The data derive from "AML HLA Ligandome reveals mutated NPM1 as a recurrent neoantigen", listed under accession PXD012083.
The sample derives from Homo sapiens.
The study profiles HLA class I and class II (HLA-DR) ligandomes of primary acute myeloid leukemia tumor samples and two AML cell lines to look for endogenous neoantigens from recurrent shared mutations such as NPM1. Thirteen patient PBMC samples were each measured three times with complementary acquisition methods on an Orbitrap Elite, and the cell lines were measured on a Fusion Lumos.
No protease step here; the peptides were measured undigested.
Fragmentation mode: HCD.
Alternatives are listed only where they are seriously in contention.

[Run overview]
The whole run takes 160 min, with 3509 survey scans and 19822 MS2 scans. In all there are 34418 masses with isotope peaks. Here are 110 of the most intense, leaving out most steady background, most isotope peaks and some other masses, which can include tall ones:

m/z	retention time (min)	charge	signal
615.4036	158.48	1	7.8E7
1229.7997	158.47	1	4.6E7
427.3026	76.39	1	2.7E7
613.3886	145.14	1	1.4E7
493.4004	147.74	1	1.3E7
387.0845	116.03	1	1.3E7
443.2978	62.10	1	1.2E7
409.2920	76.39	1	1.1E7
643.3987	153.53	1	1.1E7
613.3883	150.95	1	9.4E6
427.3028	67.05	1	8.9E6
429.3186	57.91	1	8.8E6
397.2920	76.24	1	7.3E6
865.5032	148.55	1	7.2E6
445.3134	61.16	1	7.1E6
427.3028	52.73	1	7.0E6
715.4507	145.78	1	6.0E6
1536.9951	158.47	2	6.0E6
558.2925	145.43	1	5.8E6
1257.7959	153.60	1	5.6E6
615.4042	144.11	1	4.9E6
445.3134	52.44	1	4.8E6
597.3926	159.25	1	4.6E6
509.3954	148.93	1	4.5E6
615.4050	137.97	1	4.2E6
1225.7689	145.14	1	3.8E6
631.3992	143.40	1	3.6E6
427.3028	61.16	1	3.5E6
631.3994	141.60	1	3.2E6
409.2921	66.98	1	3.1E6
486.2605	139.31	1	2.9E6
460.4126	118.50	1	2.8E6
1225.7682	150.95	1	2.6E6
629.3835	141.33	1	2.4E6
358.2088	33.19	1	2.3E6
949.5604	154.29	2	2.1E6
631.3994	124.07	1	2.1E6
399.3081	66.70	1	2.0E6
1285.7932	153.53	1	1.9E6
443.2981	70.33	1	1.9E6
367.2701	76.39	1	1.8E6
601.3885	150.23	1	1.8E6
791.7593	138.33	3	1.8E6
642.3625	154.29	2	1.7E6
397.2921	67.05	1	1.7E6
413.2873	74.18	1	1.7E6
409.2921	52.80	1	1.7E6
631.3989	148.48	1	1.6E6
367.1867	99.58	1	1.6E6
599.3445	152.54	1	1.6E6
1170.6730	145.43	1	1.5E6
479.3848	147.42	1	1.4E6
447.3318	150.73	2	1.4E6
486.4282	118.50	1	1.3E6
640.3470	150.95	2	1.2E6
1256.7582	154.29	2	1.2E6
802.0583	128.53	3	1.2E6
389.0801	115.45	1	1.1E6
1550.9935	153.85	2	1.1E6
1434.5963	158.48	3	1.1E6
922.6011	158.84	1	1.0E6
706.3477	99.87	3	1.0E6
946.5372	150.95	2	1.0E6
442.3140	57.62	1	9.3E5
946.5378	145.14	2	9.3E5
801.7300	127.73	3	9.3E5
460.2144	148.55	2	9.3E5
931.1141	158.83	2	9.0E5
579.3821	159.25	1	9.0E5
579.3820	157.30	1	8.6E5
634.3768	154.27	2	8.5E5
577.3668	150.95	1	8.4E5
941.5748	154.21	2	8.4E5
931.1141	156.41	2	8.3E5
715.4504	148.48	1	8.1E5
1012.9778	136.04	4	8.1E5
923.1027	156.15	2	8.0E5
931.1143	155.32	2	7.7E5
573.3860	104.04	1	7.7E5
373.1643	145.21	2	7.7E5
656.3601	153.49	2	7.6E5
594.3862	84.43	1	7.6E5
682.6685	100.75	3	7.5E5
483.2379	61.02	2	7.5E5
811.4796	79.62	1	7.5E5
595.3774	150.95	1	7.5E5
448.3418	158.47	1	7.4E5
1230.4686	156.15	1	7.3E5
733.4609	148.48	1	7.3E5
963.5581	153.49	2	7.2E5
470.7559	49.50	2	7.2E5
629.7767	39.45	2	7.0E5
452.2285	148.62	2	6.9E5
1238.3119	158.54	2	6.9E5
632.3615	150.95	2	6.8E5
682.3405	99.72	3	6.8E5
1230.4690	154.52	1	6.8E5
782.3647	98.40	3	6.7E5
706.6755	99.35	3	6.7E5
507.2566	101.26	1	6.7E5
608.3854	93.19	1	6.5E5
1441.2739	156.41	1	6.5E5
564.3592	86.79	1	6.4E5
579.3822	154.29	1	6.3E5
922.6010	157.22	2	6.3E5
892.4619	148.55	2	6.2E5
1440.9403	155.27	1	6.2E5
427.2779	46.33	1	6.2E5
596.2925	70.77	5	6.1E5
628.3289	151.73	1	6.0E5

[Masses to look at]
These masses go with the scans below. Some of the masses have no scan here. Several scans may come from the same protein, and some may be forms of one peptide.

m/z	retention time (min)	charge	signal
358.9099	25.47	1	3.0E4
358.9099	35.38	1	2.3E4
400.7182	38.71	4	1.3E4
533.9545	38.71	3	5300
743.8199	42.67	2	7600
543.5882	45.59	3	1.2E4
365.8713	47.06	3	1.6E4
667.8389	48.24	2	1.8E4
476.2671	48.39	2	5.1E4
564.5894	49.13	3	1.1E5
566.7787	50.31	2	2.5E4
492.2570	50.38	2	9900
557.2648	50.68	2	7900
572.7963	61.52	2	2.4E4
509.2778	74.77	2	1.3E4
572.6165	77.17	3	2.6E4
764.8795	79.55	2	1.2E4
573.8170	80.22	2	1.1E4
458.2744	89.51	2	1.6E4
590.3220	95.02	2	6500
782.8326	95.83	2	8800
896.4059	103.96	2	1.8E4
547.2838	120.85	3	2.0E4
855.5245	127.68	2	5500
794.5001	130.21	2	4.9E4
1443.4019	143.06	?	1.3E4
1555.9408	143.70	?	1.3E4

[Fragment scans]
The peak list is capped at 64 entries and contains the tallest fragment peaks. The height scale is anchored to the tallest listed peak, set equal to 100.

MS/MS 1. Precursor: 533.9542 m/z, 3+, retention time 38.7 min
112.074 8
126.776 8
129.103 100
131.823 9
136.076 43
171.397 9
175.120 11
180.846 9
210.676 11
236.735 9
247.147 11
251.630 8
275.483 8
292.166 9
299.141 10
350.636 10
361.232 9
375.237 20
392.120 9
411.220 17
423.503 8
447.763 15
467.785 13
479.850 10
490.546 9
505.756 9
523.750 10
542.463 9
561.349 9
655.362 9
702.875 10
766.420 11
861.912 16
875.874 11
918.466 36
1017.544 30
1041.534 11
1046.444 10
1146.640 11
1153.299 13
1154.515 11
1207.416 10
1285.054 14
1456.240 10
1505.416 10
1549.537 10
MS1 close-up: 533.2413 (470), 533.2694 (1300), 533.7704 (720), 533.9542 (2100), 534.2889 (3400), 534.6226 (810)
Match: KYYKVDENGKISR (confidence 90%)
Protein: Ubiquitin-ribosomal protein eS31 fusion protein (RPS27A, P62979)
Marked peaks: 136.076: Y immonium; 918.466: y8; 1017.544: y9; 375.237: y3; 175.120: y1; 292.166: b2

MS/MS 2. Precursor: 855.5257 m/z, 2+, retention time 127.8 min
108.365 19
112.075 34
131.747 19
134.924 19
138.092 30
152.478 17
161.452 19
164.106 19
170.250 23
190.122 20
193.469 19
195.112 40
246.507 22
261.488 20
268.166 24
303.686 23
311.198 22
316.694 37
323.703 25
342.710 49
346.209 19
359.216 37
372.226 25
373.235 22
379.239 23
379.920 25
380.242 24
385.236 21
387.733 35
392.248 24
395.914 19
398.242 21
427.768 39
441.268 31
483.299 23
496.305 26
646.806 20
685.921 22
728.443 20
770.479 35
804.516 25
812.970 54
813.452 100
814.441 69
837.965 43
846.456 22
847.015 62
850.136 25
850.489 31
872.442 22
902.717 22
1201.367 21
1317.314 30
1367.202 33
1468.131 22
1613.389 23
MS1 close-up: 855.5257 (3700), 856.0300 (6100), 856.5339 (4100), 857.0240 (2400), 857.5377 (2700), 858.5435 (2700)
Match: no confident match

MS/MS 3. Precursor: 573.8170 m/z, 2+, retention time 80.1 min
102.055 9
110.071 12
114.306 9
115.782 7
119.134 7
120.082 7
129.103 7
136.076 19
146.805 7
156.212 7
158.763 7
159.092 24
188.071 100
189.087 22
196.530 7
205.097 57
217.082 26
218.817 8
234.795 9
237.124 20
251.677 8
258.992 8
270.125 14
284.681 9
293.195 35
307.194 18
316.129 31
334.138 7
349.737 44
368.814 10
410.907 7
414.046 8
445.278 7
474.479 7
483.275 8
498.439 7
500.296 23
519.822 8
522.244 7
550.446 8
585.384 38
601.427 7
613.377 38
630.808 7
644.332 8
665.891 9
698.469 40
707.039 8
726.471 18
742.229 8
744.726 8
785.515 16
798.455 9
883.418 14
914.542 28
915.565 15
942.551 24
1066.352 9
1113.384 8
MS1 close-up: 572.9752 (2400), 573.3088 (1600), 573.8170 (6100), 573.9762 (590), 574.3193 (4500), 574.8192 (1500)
Match: RSKQLISEW (confidence 99%)
Protein: Phospholipid phosphatase-related protein type 3 (PLPPR3, Q6T4P5)
Marked peaks: 205.097: y1; 698.469: a6; 613.377: b5; 585.384: a5; 316.129: y2-H2O; 914.542: a8; 159.092: W immonium; 942.551: b8; 500.296: b4; 307.194: b5(2+); 726.471: b6; 102.055: E immonium; 483.275: b4-NH3; 334.138: y2

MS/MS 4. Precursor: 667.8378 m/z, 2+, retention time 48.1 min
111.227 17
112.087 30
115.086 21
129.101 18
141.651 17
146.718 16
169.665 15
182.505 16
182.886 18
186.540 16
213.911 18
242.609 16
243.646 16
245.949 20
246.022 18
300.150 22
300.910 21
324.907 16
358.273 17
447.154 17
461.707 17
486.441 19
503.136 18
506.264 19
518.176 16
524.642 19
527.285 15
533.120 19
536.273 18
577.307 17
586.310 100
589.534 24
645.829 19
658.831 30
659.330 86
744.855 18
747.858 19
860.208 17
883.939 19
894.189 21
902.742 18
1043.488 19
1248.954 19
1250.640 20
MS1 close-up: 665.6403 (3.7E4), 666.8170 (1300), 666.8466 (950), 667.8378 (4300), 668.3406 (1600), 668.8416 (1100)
Match: no reliable match

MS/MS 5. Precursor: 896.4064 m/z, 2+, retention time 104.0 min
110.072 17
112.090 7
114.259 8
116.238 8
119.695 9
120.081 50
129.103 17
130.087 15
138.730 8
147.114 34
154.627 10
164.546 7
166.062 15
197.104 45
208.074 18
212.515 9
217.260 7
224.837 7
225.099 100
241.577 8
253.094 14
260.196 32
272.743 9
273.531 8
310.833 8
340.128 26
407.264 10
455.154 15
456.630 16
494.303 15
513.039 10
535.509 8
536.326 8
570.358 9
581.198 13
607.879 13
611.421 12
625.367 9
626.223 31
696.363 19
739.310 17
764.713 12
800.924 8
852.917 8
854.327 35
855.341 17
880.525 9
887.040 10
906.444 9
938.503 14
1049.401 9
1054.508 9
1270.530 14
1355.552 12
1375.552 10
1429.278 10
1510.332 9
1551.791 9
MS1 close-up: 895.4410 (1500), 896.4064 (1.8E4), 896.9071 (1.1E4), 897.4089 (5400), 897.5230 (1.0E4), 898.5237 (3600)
Match: SHDDGNIDLESDSFLK (confidence 99%)
Protein: Protein SON (SON, P18583)
Marked peaks: 225.099: b2; 120.081: F immonium; 197.104: a2; 854.327: b8; 147.114: y1; 260.196: y2; 626.223: b6; 340.128: b3; 696.363: y6; 129.103: y1-H2O; 739.310: b7; 110.072: H immonium; 130.087: y1-NH3; 494.303: y4; 455.154: b4; 938.503: y8; 253.094: int(HD); 407.264: y3

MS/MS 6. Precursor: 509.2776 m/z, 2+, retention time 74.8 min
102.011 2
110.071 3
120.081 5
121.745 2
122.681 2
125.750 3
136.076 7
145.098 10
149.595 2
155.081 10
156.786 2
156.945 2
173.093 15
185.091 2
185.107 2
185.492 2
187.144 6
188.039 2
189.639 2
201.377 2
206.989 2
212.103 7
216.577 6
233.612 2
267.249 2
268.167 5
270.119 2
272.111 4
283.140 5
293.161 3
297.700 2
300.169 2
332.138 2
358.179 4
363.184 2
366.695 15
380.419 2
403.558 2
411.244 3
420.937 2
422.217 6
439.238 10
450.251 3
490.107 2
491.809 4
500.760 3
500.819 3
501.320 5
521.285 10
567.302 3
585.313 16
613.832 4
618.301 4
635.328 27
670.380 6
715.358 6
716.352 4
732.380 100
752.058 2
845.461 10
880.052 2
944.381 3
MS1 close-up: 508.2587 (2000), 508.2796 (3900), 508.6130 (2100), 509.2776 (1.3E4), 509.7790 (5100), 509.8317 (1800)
Match: ATIPNARQF (confidence 99%)
Protein: Exosome RNA helicase MTR4 (MTREX, P42285)
Marked peaks: 732.380: y6; 635.328: y5; 366.695: y6(2+); 173.093: b2; 155.081: b2-H2O; 145.098: a2; 521.285: y4; 845.461: y7; 212.103: int(PN); 715.358: y6-NH3; 268.167: b3-H2O; 120.081: F immonium; 283.140: int(PNA); 358.179: y6-NH3(2+); 618.301: y5-NH3; 450.251: y3; 567.302: int(PNARQ)

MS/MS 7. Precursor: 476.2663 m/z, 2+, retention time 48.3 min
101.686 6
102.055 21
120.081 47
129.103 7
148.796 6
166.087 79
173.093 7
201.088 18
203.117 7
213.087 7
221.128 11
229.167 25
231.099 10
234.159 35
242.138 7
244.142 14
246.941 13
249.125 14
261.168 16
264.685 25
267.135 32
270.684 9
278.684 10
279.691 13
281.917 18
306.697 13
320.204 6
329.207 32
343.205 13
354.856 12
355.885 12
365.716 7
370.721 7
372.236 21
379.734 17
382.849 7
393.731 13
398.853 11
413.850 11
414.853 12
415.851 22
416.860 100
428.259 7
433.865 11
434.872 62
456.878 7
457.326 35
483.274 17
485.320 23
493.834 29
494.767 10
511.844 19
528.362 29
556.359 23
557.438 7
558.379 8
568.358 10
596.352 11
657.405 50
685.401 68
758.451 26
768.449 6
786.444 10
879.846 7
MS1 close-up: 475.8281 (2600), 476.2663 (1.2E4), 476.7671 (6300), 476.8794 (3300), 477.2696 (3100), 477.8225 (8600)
Match: RSKIAETF (confidence 98%)
Protein: NEDD8 ultimate buster 1 (NUB1, Q9Y5A7)
Marked peaks: 166.087: y1; 685.401: b6; 657.405: a6; 120.081: F immonium; 234.159: b4-H2O(2+); 457.326: a4; 267.135: y2; 528.362: a5; 758.451: a7; 485.320: b4; 556.359: b5; 372.236: b3; 102.055: E immonium; 249.125: y2-H2O; 244.142: b2; 393.731: b7(2+); 343.205: b6(2+); 786.444: b7; 278.684: b5(2+); 768.449: b7-H2O

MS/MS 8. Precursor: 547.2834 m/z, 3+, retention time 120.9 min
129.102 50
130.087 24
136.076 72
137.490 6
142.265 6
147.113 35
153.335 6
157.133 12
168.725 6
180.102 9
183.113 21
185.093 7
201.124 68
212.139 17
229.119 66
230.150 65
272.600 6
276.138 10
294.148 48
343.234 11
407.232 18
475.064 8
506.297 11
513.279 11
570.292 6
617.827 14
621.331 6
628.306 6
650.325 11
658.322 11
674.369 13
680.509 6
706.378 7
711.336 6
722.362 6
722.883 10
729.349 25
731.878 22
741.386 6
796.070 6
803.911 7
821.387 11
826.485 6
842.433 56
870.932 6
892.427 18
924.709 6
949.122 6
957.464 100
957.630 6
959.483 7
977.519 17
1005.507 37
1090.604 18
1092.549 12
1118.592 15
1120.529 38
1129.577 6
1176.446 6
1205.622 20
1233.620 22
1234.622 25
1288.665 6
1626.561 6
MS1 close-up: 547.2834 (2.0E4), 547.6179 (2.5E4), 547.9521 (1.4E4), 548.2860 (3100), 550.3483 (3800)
Match: no peptide assigned

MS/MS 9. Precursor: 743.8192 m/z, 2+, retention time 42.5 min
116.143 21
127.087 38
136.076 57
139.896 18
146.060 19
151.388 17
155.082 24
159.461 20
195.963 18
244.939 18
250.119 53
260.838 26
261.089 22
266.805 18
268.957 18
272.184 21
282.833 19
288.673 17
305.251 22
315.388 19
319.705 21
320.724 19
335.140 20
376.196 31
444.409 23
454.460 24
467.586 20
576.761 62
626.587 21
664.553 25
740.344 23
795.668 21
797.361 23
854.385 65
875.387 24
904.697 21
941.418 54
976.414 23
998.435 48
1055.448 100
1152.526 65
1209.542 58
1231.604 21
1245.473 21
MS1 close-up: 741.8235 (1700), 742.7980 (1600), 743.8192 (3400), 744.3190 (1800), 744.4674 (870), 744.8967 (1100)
Match: NYGPGGSGGSGGYGGRS (confidence 99%)
Protein: Heterogeneous nuclear ribonucleoproteins A2/B1 (HNRNPA2B1, P22626)
Marked peaks: 1055.448: y13; 854.385: y10; 1152.526: y14; 576.761: y14(2+); 1209.542: y15; 136.076: Y immonium; 941.418: y11; 250.119: a2; 998.435: y12; 127.087: int(GP-CO); 376.196: y4; 155.082: int(GP); 740.344: y8; 797.361: y9; 261.089: b2-NH3; 335.140: b3

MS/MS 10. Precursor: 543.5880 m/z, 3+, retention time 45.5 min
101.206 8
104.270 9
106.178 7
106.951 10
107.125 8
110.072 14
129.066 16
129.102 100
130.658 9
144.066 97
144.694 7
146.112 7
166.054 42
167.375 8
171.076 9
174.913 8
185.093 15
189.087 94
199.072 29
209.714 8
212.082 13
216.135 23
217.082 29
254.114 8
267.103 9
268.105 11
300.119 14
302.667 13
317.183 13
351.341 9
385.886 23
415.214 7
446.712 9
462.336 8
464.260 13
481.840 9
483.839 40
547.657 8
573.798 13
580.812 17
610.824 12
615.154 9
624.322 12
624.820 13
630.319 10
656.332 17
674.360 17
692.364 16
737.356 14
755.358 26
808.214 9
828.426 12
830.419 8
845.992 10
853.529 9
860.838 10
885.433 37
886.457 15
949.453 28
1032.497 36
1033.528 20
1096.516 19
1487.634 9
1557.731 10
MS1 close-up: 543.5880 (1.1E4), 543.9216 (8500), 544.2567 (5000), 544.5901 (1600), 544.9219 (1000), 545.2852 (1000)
Match: DTTSKFGHGRFQTM[+15.9949] (confidence 90%)
Protein: Large ribosomal subunit protein uL3 (RPL3, P39023)
Marked peaks: 189.087: a2; 166.054: y1; 217.082: b2; 199.072: b2-H2O; 949.453: y8; 755.358: y6; 1096.516: y9; 656.332: y11(2+); 110.072: H immonium; 300.119: b3-H2O; 737.356: b7; 317.183: int(TSK); 624.820: y11-CH4SO(2+) 13C; 624.322: y11-CH4SO(2+); 267.103: y2; 446.712: y7(2+)

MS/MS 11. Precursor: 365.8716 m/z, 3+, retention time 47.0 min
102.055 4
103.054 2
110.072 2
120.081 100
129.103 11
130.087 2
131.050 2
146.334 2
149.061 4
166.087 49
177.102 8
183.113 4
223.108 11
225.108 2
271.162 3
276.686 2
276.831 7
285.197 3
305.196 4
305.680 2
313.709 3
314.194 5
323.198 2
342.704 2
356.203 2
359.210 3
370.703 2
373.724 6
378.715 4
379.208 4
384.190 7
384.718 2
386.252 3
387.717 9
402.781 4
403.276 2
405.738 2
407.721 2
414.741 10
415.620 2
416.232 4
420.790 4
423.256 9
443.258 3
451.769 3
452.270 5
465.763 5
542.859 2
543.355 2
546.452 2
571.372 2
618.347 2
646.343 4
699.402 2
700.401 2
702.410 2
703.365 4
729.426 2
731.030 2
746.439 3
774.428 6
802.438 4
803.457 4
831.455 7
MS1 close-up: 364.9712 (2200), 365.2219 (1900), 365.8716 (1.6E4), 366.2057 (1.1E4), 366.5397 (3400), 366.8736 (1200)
Match: KTRKMEVGF (confidence 95%)
Protein: Trinucleotide repeat-containing gene 18 protein (TNRC18, O15417)
Marked peaks: 120.081: F immonium; 166.087: y1; 223.108: y2; 387.717: b6(2+); 774.428: b6; 465.763: b8(2+); 314.194: b5-H2O(2+); 378.715: b6-H2O(2+); 379.208: b6-NH3(2+); 102.055: E immonium; 386.252: b3; 746.439: a6; 323.198: b5(2+)

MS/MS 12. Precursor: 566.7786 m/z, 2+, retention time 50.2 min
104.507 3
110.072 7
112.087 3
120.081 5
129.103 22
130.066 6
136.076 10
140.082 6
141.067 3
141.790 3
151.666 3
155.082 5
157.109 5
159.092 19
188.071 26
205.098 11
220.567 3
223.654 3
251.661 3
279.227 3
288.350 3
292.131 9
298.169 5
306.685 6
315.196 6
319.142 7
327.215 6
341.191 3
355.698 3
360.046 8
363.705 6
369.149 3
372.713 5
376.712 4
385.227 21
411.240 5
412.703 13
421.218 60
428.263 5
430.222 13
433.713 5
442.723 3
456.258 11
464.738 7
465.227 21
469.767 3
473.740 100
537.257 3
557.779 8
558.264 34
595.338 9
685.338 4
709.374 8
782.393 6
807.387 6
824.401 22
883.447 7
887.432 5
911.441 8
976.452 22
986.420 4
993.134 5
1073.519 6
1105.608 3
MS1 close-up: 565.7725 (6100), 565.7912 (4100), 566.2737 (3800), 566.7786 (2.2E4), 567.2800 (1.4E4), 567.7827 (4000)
Match: RGLERNDSW (confidence 99%)
Protein: FMR1-interacting protein NUFIP2 (NUFIP2, Q7Z417)
Marked peaks: 421.218: b7(2+); 558.264: precursor-NH3(2+); 824.401: b7-NH3; 976.452: y8; 159.092: W immonium; 412.703: b7-NH3(2+); 205.098: y1; 456.258: b4; 595.338: b5-NH3; 292.131: y2; 709.374: b6-NH3; 911.441: b8-NH3; 557.779: precursor-H2O(2+); 464.738: b8(2+); 327.215: b3; 363.705: b6(2+); 306.685: b5(2+); 298.169: b5-NH3(2+); 428.263: a4; 112.087: R-NH3 immonium

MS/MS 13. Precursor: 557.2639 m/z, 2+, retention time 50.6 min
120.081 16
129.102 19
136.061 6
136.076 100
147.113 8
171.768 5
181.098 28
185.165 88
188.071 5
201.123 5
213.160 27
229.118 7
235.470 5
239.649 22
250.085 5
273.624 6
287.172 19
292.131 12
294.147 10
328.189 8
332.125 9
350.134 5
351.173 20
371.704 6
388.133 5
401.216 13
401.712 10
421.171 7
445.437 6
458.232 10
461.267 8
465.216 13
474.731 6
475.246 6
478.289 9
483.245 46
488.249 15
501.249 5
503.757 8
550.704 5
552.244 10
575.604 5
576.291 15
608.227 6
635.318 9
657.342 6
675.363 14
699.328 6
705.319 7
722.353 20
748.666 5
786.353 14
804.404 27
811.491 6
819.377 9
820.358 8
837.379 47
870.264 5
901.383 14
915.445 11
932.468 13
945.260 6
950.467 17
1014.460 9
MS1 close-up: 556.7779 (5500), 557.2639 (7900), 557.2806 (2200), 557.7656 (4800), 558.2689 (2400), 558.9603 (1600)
Match: VLDSFSNGM[+15.9949]K (confidence 98%)
Protein: Hemoglobin subunit beta (HBB, P02070, Bos taurus) (or a close relative), a common contaminant
Marked peaks: 185.165: a2; 837.379: y8-CH4SO; 213.160: b2; 722.353: y7-CH4SO; 351.173: y3; 287.172: y3-CH4SO; 129.102: y1-H2O; 950.467: y9-CH4SO; 120.081: F immonium; 488.249: y5-CH4SO; 901.383: y8; 786.353: y7; 465.216: y4; 401.216: y4-CH4SO; 552.244: y5; 294.147: y2; 635.318: y6-CH4SO; 1014.460: y9; 332.125: int(DSF-H2O); 328.189: b3; 147.113: y1; 699.328: y6; 350.134: int(DSF)

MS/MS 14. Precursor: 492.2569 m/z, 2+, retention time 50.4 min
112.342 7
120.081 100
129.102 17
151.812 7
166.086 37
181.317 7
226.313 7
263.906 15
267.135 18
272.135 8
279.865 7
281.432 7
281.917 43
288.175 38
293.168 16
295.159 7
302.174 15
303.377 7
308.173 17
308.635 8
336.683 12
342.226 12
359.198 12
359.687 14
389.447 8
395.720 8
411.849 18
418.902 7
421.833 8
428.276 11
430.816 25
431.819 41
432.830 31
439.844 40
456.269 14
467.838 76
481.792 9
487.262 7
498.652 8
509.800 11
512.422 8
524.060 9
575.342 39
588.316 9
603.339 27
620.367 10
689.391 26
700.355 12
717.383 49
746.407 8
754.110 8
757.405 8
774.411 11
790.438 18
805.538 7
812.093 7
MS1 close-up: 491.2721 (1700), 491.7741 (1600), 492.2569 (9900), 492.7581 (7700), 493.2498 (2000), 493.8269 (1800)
Match: GKRGGFNTF (confidence 85%)
Protein: Probable ATP-dependent RNA helicase DDX5 (DDX5, P17844)
Marked peaks: 120.081: F immonium; 717.383: b7; 575.342: a6; 166.086: y1; 603.339: b6; 689.391: a7; 267.135: y2; 293.168: b6-H2O(2+); 302.174: b6(2+); 456.269: b5; 342.226: b3; 359.198: b7(2+); 700.355: b7-NH3; 428.276: a5

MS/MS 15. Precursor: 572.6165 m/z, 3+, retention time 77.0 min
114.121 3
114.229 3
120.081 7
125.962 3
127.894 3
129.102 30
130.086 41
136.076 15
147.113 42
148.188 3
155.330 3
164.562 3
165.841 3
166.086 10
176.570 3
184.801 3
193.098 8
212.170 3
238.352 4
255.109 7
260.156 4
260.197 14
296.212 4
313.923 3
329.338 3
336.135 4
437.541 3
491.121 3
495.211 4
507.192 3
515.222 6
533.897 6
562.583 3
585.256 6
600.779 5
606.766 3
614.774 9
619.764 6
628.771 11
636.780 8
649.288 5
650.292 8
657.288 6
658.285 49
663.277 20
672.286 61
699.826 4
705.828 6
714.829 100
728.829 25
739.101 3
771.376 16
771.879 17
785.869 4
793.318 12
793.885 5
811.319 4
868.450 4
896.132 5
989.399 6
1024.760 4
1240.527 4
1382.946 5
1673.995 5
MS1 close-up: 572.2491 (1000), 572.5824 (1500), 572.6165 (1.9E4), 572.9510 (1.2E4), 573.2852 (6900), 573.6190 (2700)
Match: DRENYDRGYSSLLK (confidence 99%)
Protein: Probable ATP-dependent RNA helicase DDX5 (DDX5, P17844)
Marked peaks: 672.286: b11(2+); 147.113: y1; 130.086: y1-NH3; 129.102: y1-H2O; 728.829: b12(2+); 663.277: b11-H2O(2+); 136.076: Y immonium; 260.197: y2; 793.318: b6; 628.771: b10(2+); 255.109: b2-NH3; 515.222: b4; 619.764: b10-H2O(2+); 585.256: b9(2+); 495.211: b8-NH3(2+)

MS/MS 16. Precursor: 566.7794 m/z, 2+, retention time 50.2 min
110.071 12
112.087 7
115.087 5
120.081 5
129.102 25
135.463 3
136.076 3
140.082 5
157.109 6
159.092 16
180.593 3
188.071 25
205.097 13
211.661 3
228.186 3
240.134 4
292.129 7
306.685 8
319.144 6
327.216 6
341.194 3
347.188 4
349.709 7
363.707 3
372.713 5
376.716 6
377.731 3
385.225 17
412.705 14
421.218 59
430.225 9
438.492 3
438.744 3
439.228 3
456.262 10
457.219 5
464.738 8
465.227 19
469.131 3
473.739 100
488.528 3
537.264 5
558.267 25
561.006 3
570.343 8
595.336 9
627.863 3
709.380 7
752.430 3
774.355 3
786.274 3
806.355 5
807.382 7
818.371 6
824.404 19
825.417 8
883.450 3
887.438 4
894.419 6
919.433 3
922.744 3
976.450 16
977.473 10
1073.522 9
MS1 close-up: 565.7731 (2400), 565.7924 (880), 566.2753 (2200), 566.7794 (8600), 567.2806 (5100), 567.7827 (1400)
The same precursor as scan 12 and at about the same time. The peaks in common include that scan's b4, b5(2+), b6(2+), b7(2+), b8(2+), y1, y2 and y8.
Match: RGLERNDSW (confidence 99%)
Protein: FMR1-interacting protein NUFIP2 (NUFIP2, Q7Z417)
Marked peaks: 421.218: b7(2+); 558.267: precursor-NH3(2+); 824.404: b7-NH3; 976.450: y8; 159.092: W immonium; 412.705: b7-NH3(2+); 205.097: y1; 456.262: b4; 595.336: b5-NH3; 306.685: b5(2+); 464.738: b8(2+); 292.129: y2; 709.380: b6-NH3; 112.087: R-NH3 immonium; 327.216: b3; 806.355: y6; 919.433: y7; 439.228: b4-NH3; 363.707: b6(2+)

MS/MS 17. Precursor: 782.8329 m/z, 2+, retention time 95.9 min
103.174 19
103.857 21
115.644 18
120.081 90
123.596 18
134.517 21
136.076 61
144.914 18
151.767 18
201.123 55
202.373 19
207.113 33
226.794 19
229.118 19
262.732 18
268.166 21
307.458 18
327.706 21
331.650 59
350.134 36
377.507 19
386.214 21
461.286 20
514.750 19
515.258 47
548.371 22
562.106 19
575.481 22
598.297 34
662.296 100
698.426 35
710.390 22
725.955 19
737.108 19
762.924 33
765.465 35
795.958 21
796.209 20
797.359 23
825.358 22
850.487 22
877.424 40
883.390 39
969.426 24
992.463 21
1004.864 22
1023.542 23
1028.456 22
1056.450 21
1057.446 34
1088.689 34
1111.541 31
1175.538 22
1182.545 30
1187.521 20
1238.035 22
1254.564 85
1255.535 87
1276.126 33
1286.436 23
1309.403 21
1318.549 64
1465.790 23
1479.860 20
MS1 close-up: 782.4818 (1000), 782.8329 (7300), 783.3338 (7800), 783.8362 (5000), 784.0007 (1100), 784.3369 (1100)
Match: RSAAEM[+15.9949]YGSSFDLD (confidence 99%)
Protein: Heterogeneous nuclear ribonucleoprotein C-like 1 (HNRNPCL1, O60812) (or a close relative)
Marked peaks: 662.296: b6; 120.081: F immonium; 1318.549: b12; 136.076: Y immonium; 515.258: b5; 350.134: int(SFD); 598.297: b6-CH4SO; 969.426: b9; 797.359: a7; 825.358: b7; 1028.456: a10; 386.214: b4; 1056.450: b10; 229.118: y2-H2O

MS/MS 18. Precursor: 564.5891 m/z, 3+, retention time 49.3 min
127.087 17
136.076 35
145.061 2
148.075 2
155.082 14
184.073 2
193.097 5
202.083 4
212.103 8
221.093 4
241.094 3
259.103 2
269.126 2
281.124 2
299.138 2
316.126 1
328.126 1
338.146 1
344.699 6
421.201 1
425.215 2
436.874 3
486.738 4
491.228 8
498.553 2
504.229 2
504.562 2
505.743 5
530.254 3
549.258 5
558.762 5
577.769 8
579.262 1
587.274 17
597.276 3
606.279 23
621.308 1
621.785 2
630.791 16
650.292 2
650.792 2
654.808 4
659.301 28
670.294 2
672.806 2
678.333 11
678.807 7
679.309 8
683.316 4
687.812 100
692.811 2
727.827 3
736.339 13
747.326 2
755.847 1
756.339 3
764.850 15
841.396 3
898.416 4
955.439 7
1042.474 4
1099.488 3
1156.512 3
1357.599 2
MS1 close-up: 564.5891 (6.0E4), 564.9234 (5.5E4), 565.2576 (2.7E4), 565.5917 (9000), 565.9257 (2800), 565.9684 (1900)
Match: YGPGGSGGSGGYGGRSRY (confidence 99%)
Protein: Heterogeneous nuclear ribonucleoproteins A2/B1 (HNRNPA2B1, P22626)
Marked peaks: 687.812: y15(2+); 136.076: Y immonium; 659.301: y14(2+); 587.274: y12(2+); 127.087: int(GP-CO); 630.791: y13(2+); 764.850: y17(2+); 155.082: int(GP); 736.339: y16(2+); 678.333: y6-NH3; 212.103: int(GPG); 491.228: y16(3+); 679.309: y15-H2O(2+) 13C; 955.439: y9-NH3; 678.807: y15-H2O(2+); 193.097: a2; 558.762: y11(2+); 898.416: y8-NH3; 221.093: b2; 486.738: y9(2+); 202.083: int(GGS); 1042.474: y10-NH3; 727.827: y16-NH3(2+); 841.396: y7-NH3; 1099.488: y11-NH3; 1156.512: y12-NH3; 756.339: y17-NH3(2+); 530.254: y10(2+); 425.215: y3; 1357.599: y15-NH3; 269.126: int(GPGG); 650.792: y14-NH3(2+); 650.292: y14-H2O(2+); 145.061: int(GS); 747.326: b17-NH3(2+); 299.138: int(PGGS); 259.103: int(GGSG); 184.073: int(GGS-H2O); 621.785: y13-H2O(2+); 755.847: b17(2+); 621.308: y5-NH3; 421.201: y7-NH3(2+)

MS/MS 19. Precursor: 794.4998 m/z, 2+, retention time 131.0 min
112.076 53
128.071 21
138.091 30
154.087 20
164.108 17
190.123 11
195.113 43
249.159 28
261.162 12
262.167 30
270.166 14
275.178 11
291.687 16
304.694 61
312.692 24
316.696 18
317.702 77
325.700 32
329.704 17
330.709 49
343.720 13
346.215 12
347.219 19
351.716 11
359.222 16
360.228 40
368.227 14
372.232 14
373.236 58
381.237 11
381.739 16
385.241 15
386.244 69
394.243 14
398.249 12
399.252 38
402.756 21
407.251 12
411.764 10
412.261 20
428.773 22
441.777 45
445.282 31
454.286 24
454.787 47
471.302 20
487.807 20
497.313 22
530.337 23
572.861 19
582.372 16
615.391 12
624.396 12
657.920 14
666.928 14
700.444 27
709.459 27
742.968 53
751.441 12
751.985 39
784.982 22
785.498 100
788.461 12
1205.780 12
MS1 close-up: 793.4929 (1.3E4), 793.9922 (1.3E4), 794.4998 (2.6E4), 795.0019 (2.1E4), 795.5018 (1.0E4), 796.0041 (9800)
Match: unassigned

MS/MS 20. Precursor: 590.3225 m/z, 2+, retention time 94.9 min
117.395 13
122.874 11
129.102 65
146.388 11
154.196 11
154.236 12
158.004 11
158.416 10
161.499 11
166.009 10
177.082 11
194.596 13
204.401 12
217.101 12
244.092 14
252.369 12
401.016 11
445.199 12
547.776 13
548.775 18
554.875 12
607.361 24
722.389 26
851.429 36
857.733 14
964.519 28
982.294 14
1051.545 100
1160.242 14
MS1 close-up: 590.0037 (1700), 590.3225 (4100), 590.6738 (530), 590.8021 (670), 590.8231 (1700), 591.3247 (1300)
Match: KSLEDVVRAY (confidence 99%)
Protein: Eukaryotic translation initiation factor 3 subunit A (EIF3A, Q14152)
Marked peaks: 1051.545: y9; 851.429: y7; 964.519: y8; 722.389: y6; 607.361: y5; 445.199: int(SLED)

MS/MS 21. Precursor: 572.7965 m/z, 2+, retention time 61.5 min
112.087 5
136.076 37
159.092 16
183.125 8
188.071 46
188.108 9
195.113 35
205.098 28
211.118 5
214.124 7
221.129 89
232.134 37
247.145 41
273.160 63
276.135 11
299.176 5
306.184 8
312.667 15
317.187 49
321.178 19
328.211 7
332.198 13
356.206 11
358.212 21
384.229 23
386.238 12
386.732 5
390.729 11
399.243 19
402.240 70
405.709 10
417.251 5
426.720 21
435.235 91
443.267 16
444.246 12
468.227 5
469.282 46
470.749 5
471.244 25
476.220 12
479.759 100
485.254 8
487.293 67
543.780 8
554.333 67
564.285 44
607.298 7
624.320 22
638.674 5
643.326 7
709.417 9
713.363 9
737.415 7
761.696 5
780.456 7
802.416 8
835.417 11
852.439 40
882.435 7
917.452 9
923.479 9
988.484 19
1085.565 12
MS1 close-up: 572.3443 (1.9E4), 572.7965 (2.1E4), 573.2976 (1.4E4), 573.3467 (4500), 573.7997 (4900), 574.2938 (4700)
Match: RAQERIDAW (confidence 99%)
Protein: Protein SON (SON, P18583)
Marked peaks: 435.235: b7(2+); 564.285: precursor-NH3(2+); 852.439: b7-NH3; 205.098: y1; 624.320: b5-NH3; 426.720: b7-NH3(2+); 988.484: y8; 321.178: b5(2+); 159.092: W immonium; 312.667: b5-NH3(2+); 276.135: y2; 356.206: b3; 923.479: b8-NH3; 917.452: y7; 485.254: b4; 643.326: y5-NH3; 328.211: a3; 737.415: b6-NH3; 468.227: b4-NH3; 211.118: b2-NH3; 470.749: b8(2+); 112.087: R-NH3 immonium

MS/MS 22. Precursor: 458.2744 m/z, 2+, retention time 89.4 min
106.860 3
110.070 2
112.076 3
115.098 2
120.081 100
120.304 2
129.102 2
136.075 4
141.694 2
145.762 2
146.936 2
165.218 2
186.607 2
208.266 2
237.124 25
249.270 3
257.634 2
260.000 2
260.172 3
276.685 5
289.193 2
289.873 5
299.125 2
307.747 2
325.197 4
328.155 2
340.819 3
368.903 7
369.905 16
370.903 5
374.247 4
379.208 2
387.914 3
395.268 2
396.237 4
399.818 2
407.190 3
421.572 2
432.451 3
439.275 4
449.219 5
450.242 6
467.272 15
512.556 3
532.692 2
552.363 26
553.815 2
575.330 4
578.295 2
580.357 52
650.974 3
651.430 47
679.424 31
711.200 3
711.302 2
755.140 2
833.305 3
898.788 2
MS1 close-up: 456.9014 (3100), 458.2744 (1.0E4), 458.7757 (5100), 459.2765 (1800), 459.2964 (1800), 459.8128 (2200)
Match: APRAALVFA (confidence 98%)
Protein: Transmembrane protein 154 (TMEM154, Q6P9G4)
Marked peaks: 120.081: F immonium; 580.357: b6; 651.430: a7; 679.424: b7; 552.363: a6; 237.124: y2; 467.272: b5; 450.242: b5-NH3; 439.275: a5; 325.197: b3; 396.237: b4; 379.208: b4-NH3

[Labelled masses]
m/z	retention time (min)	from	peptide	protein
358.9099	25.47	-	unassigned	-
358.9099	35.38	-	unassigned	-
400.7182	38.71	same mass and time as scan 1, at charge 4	KYYKVDENGKISR	RPS27A
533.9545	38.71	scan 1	KYYKVDENGKISR	RPS27A
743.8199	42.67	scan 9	NYGPGGSGGSGGYGGRS	HNRNPA2B1
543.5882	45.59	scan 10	DTTSKFGHGRFQTM[+15.9949]	RPL3
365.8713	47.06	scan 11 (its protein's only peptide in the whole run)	KTRKMEVGF	TNRC18 (rests on one peptide)
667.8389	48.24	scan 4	unassigned	-
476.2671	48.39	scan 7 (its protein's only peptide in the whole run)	RSKIAETF	NUB1 (rests on one peptide)
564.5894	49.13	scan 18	YGPGGSGGSGGYGGRSRY	HNRNPA2B1
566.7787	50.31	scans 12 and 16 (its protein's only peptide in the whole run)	RGLERNDSW	NUFIP2 (rests on one peptide)
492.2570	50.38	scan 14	GKRGGFNTF	DDX5
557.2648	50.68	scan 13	VLDSFSNGM[+15.9949]K	HBB of Bos taurus (or a close relative), a contaminant
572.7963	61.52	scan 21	RAQERIDAW	SON
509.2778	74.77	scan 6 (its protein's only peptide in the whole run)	ATIPNARQF	MTREX (rests on one peptide)
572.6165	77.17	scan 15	DRENYDRGYSSLLK	DDX5
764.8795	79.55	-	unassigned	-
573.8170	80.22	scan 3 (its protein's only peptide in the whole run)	RSKQLISEW	PLPPR3 (rests on one peptide)
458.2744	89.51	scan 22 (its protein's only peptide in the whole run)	APRAALVFA	TMEM154 (rests on one peptide)
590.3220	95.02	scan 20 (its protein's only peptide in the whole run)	KSLEDVVRAY	EIF3A (rests on one peptide)
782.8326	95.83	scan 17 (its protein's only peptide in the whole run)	RSAAEM[+15.9949]YGSSFDLD	HNRNPCL1 (or a close relative) (rests on one peptide)
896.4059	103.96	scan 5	SHDDGNIDLESDSFLK	SON
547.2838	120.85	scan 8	unassigned	-
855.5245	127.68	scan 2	unassigned	-
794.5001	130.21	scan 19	unassigned	-
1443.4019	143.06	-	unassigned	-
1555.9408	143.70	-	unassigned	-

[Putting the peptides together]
- Scans 5 and 21: 2 peptides of Protein SON (SON, P18583). These scans cover residues 142-157 and 2252-2260 of its 2426 residues.
- Scans 9 and 18: 2 peptides of Heterogeneous nuclear ribonucleoproteins A2/B1 (HNRNPA2B1, P22626). These scans cover residues 335-353 of its 353 residues.
- Scans 14 and 15: 2 peptides of Probable ATP-dependent RNA helicase DDX5 (DDX5, P17844). These scans cover residues 500-508 and 510-523 of its 614 residues.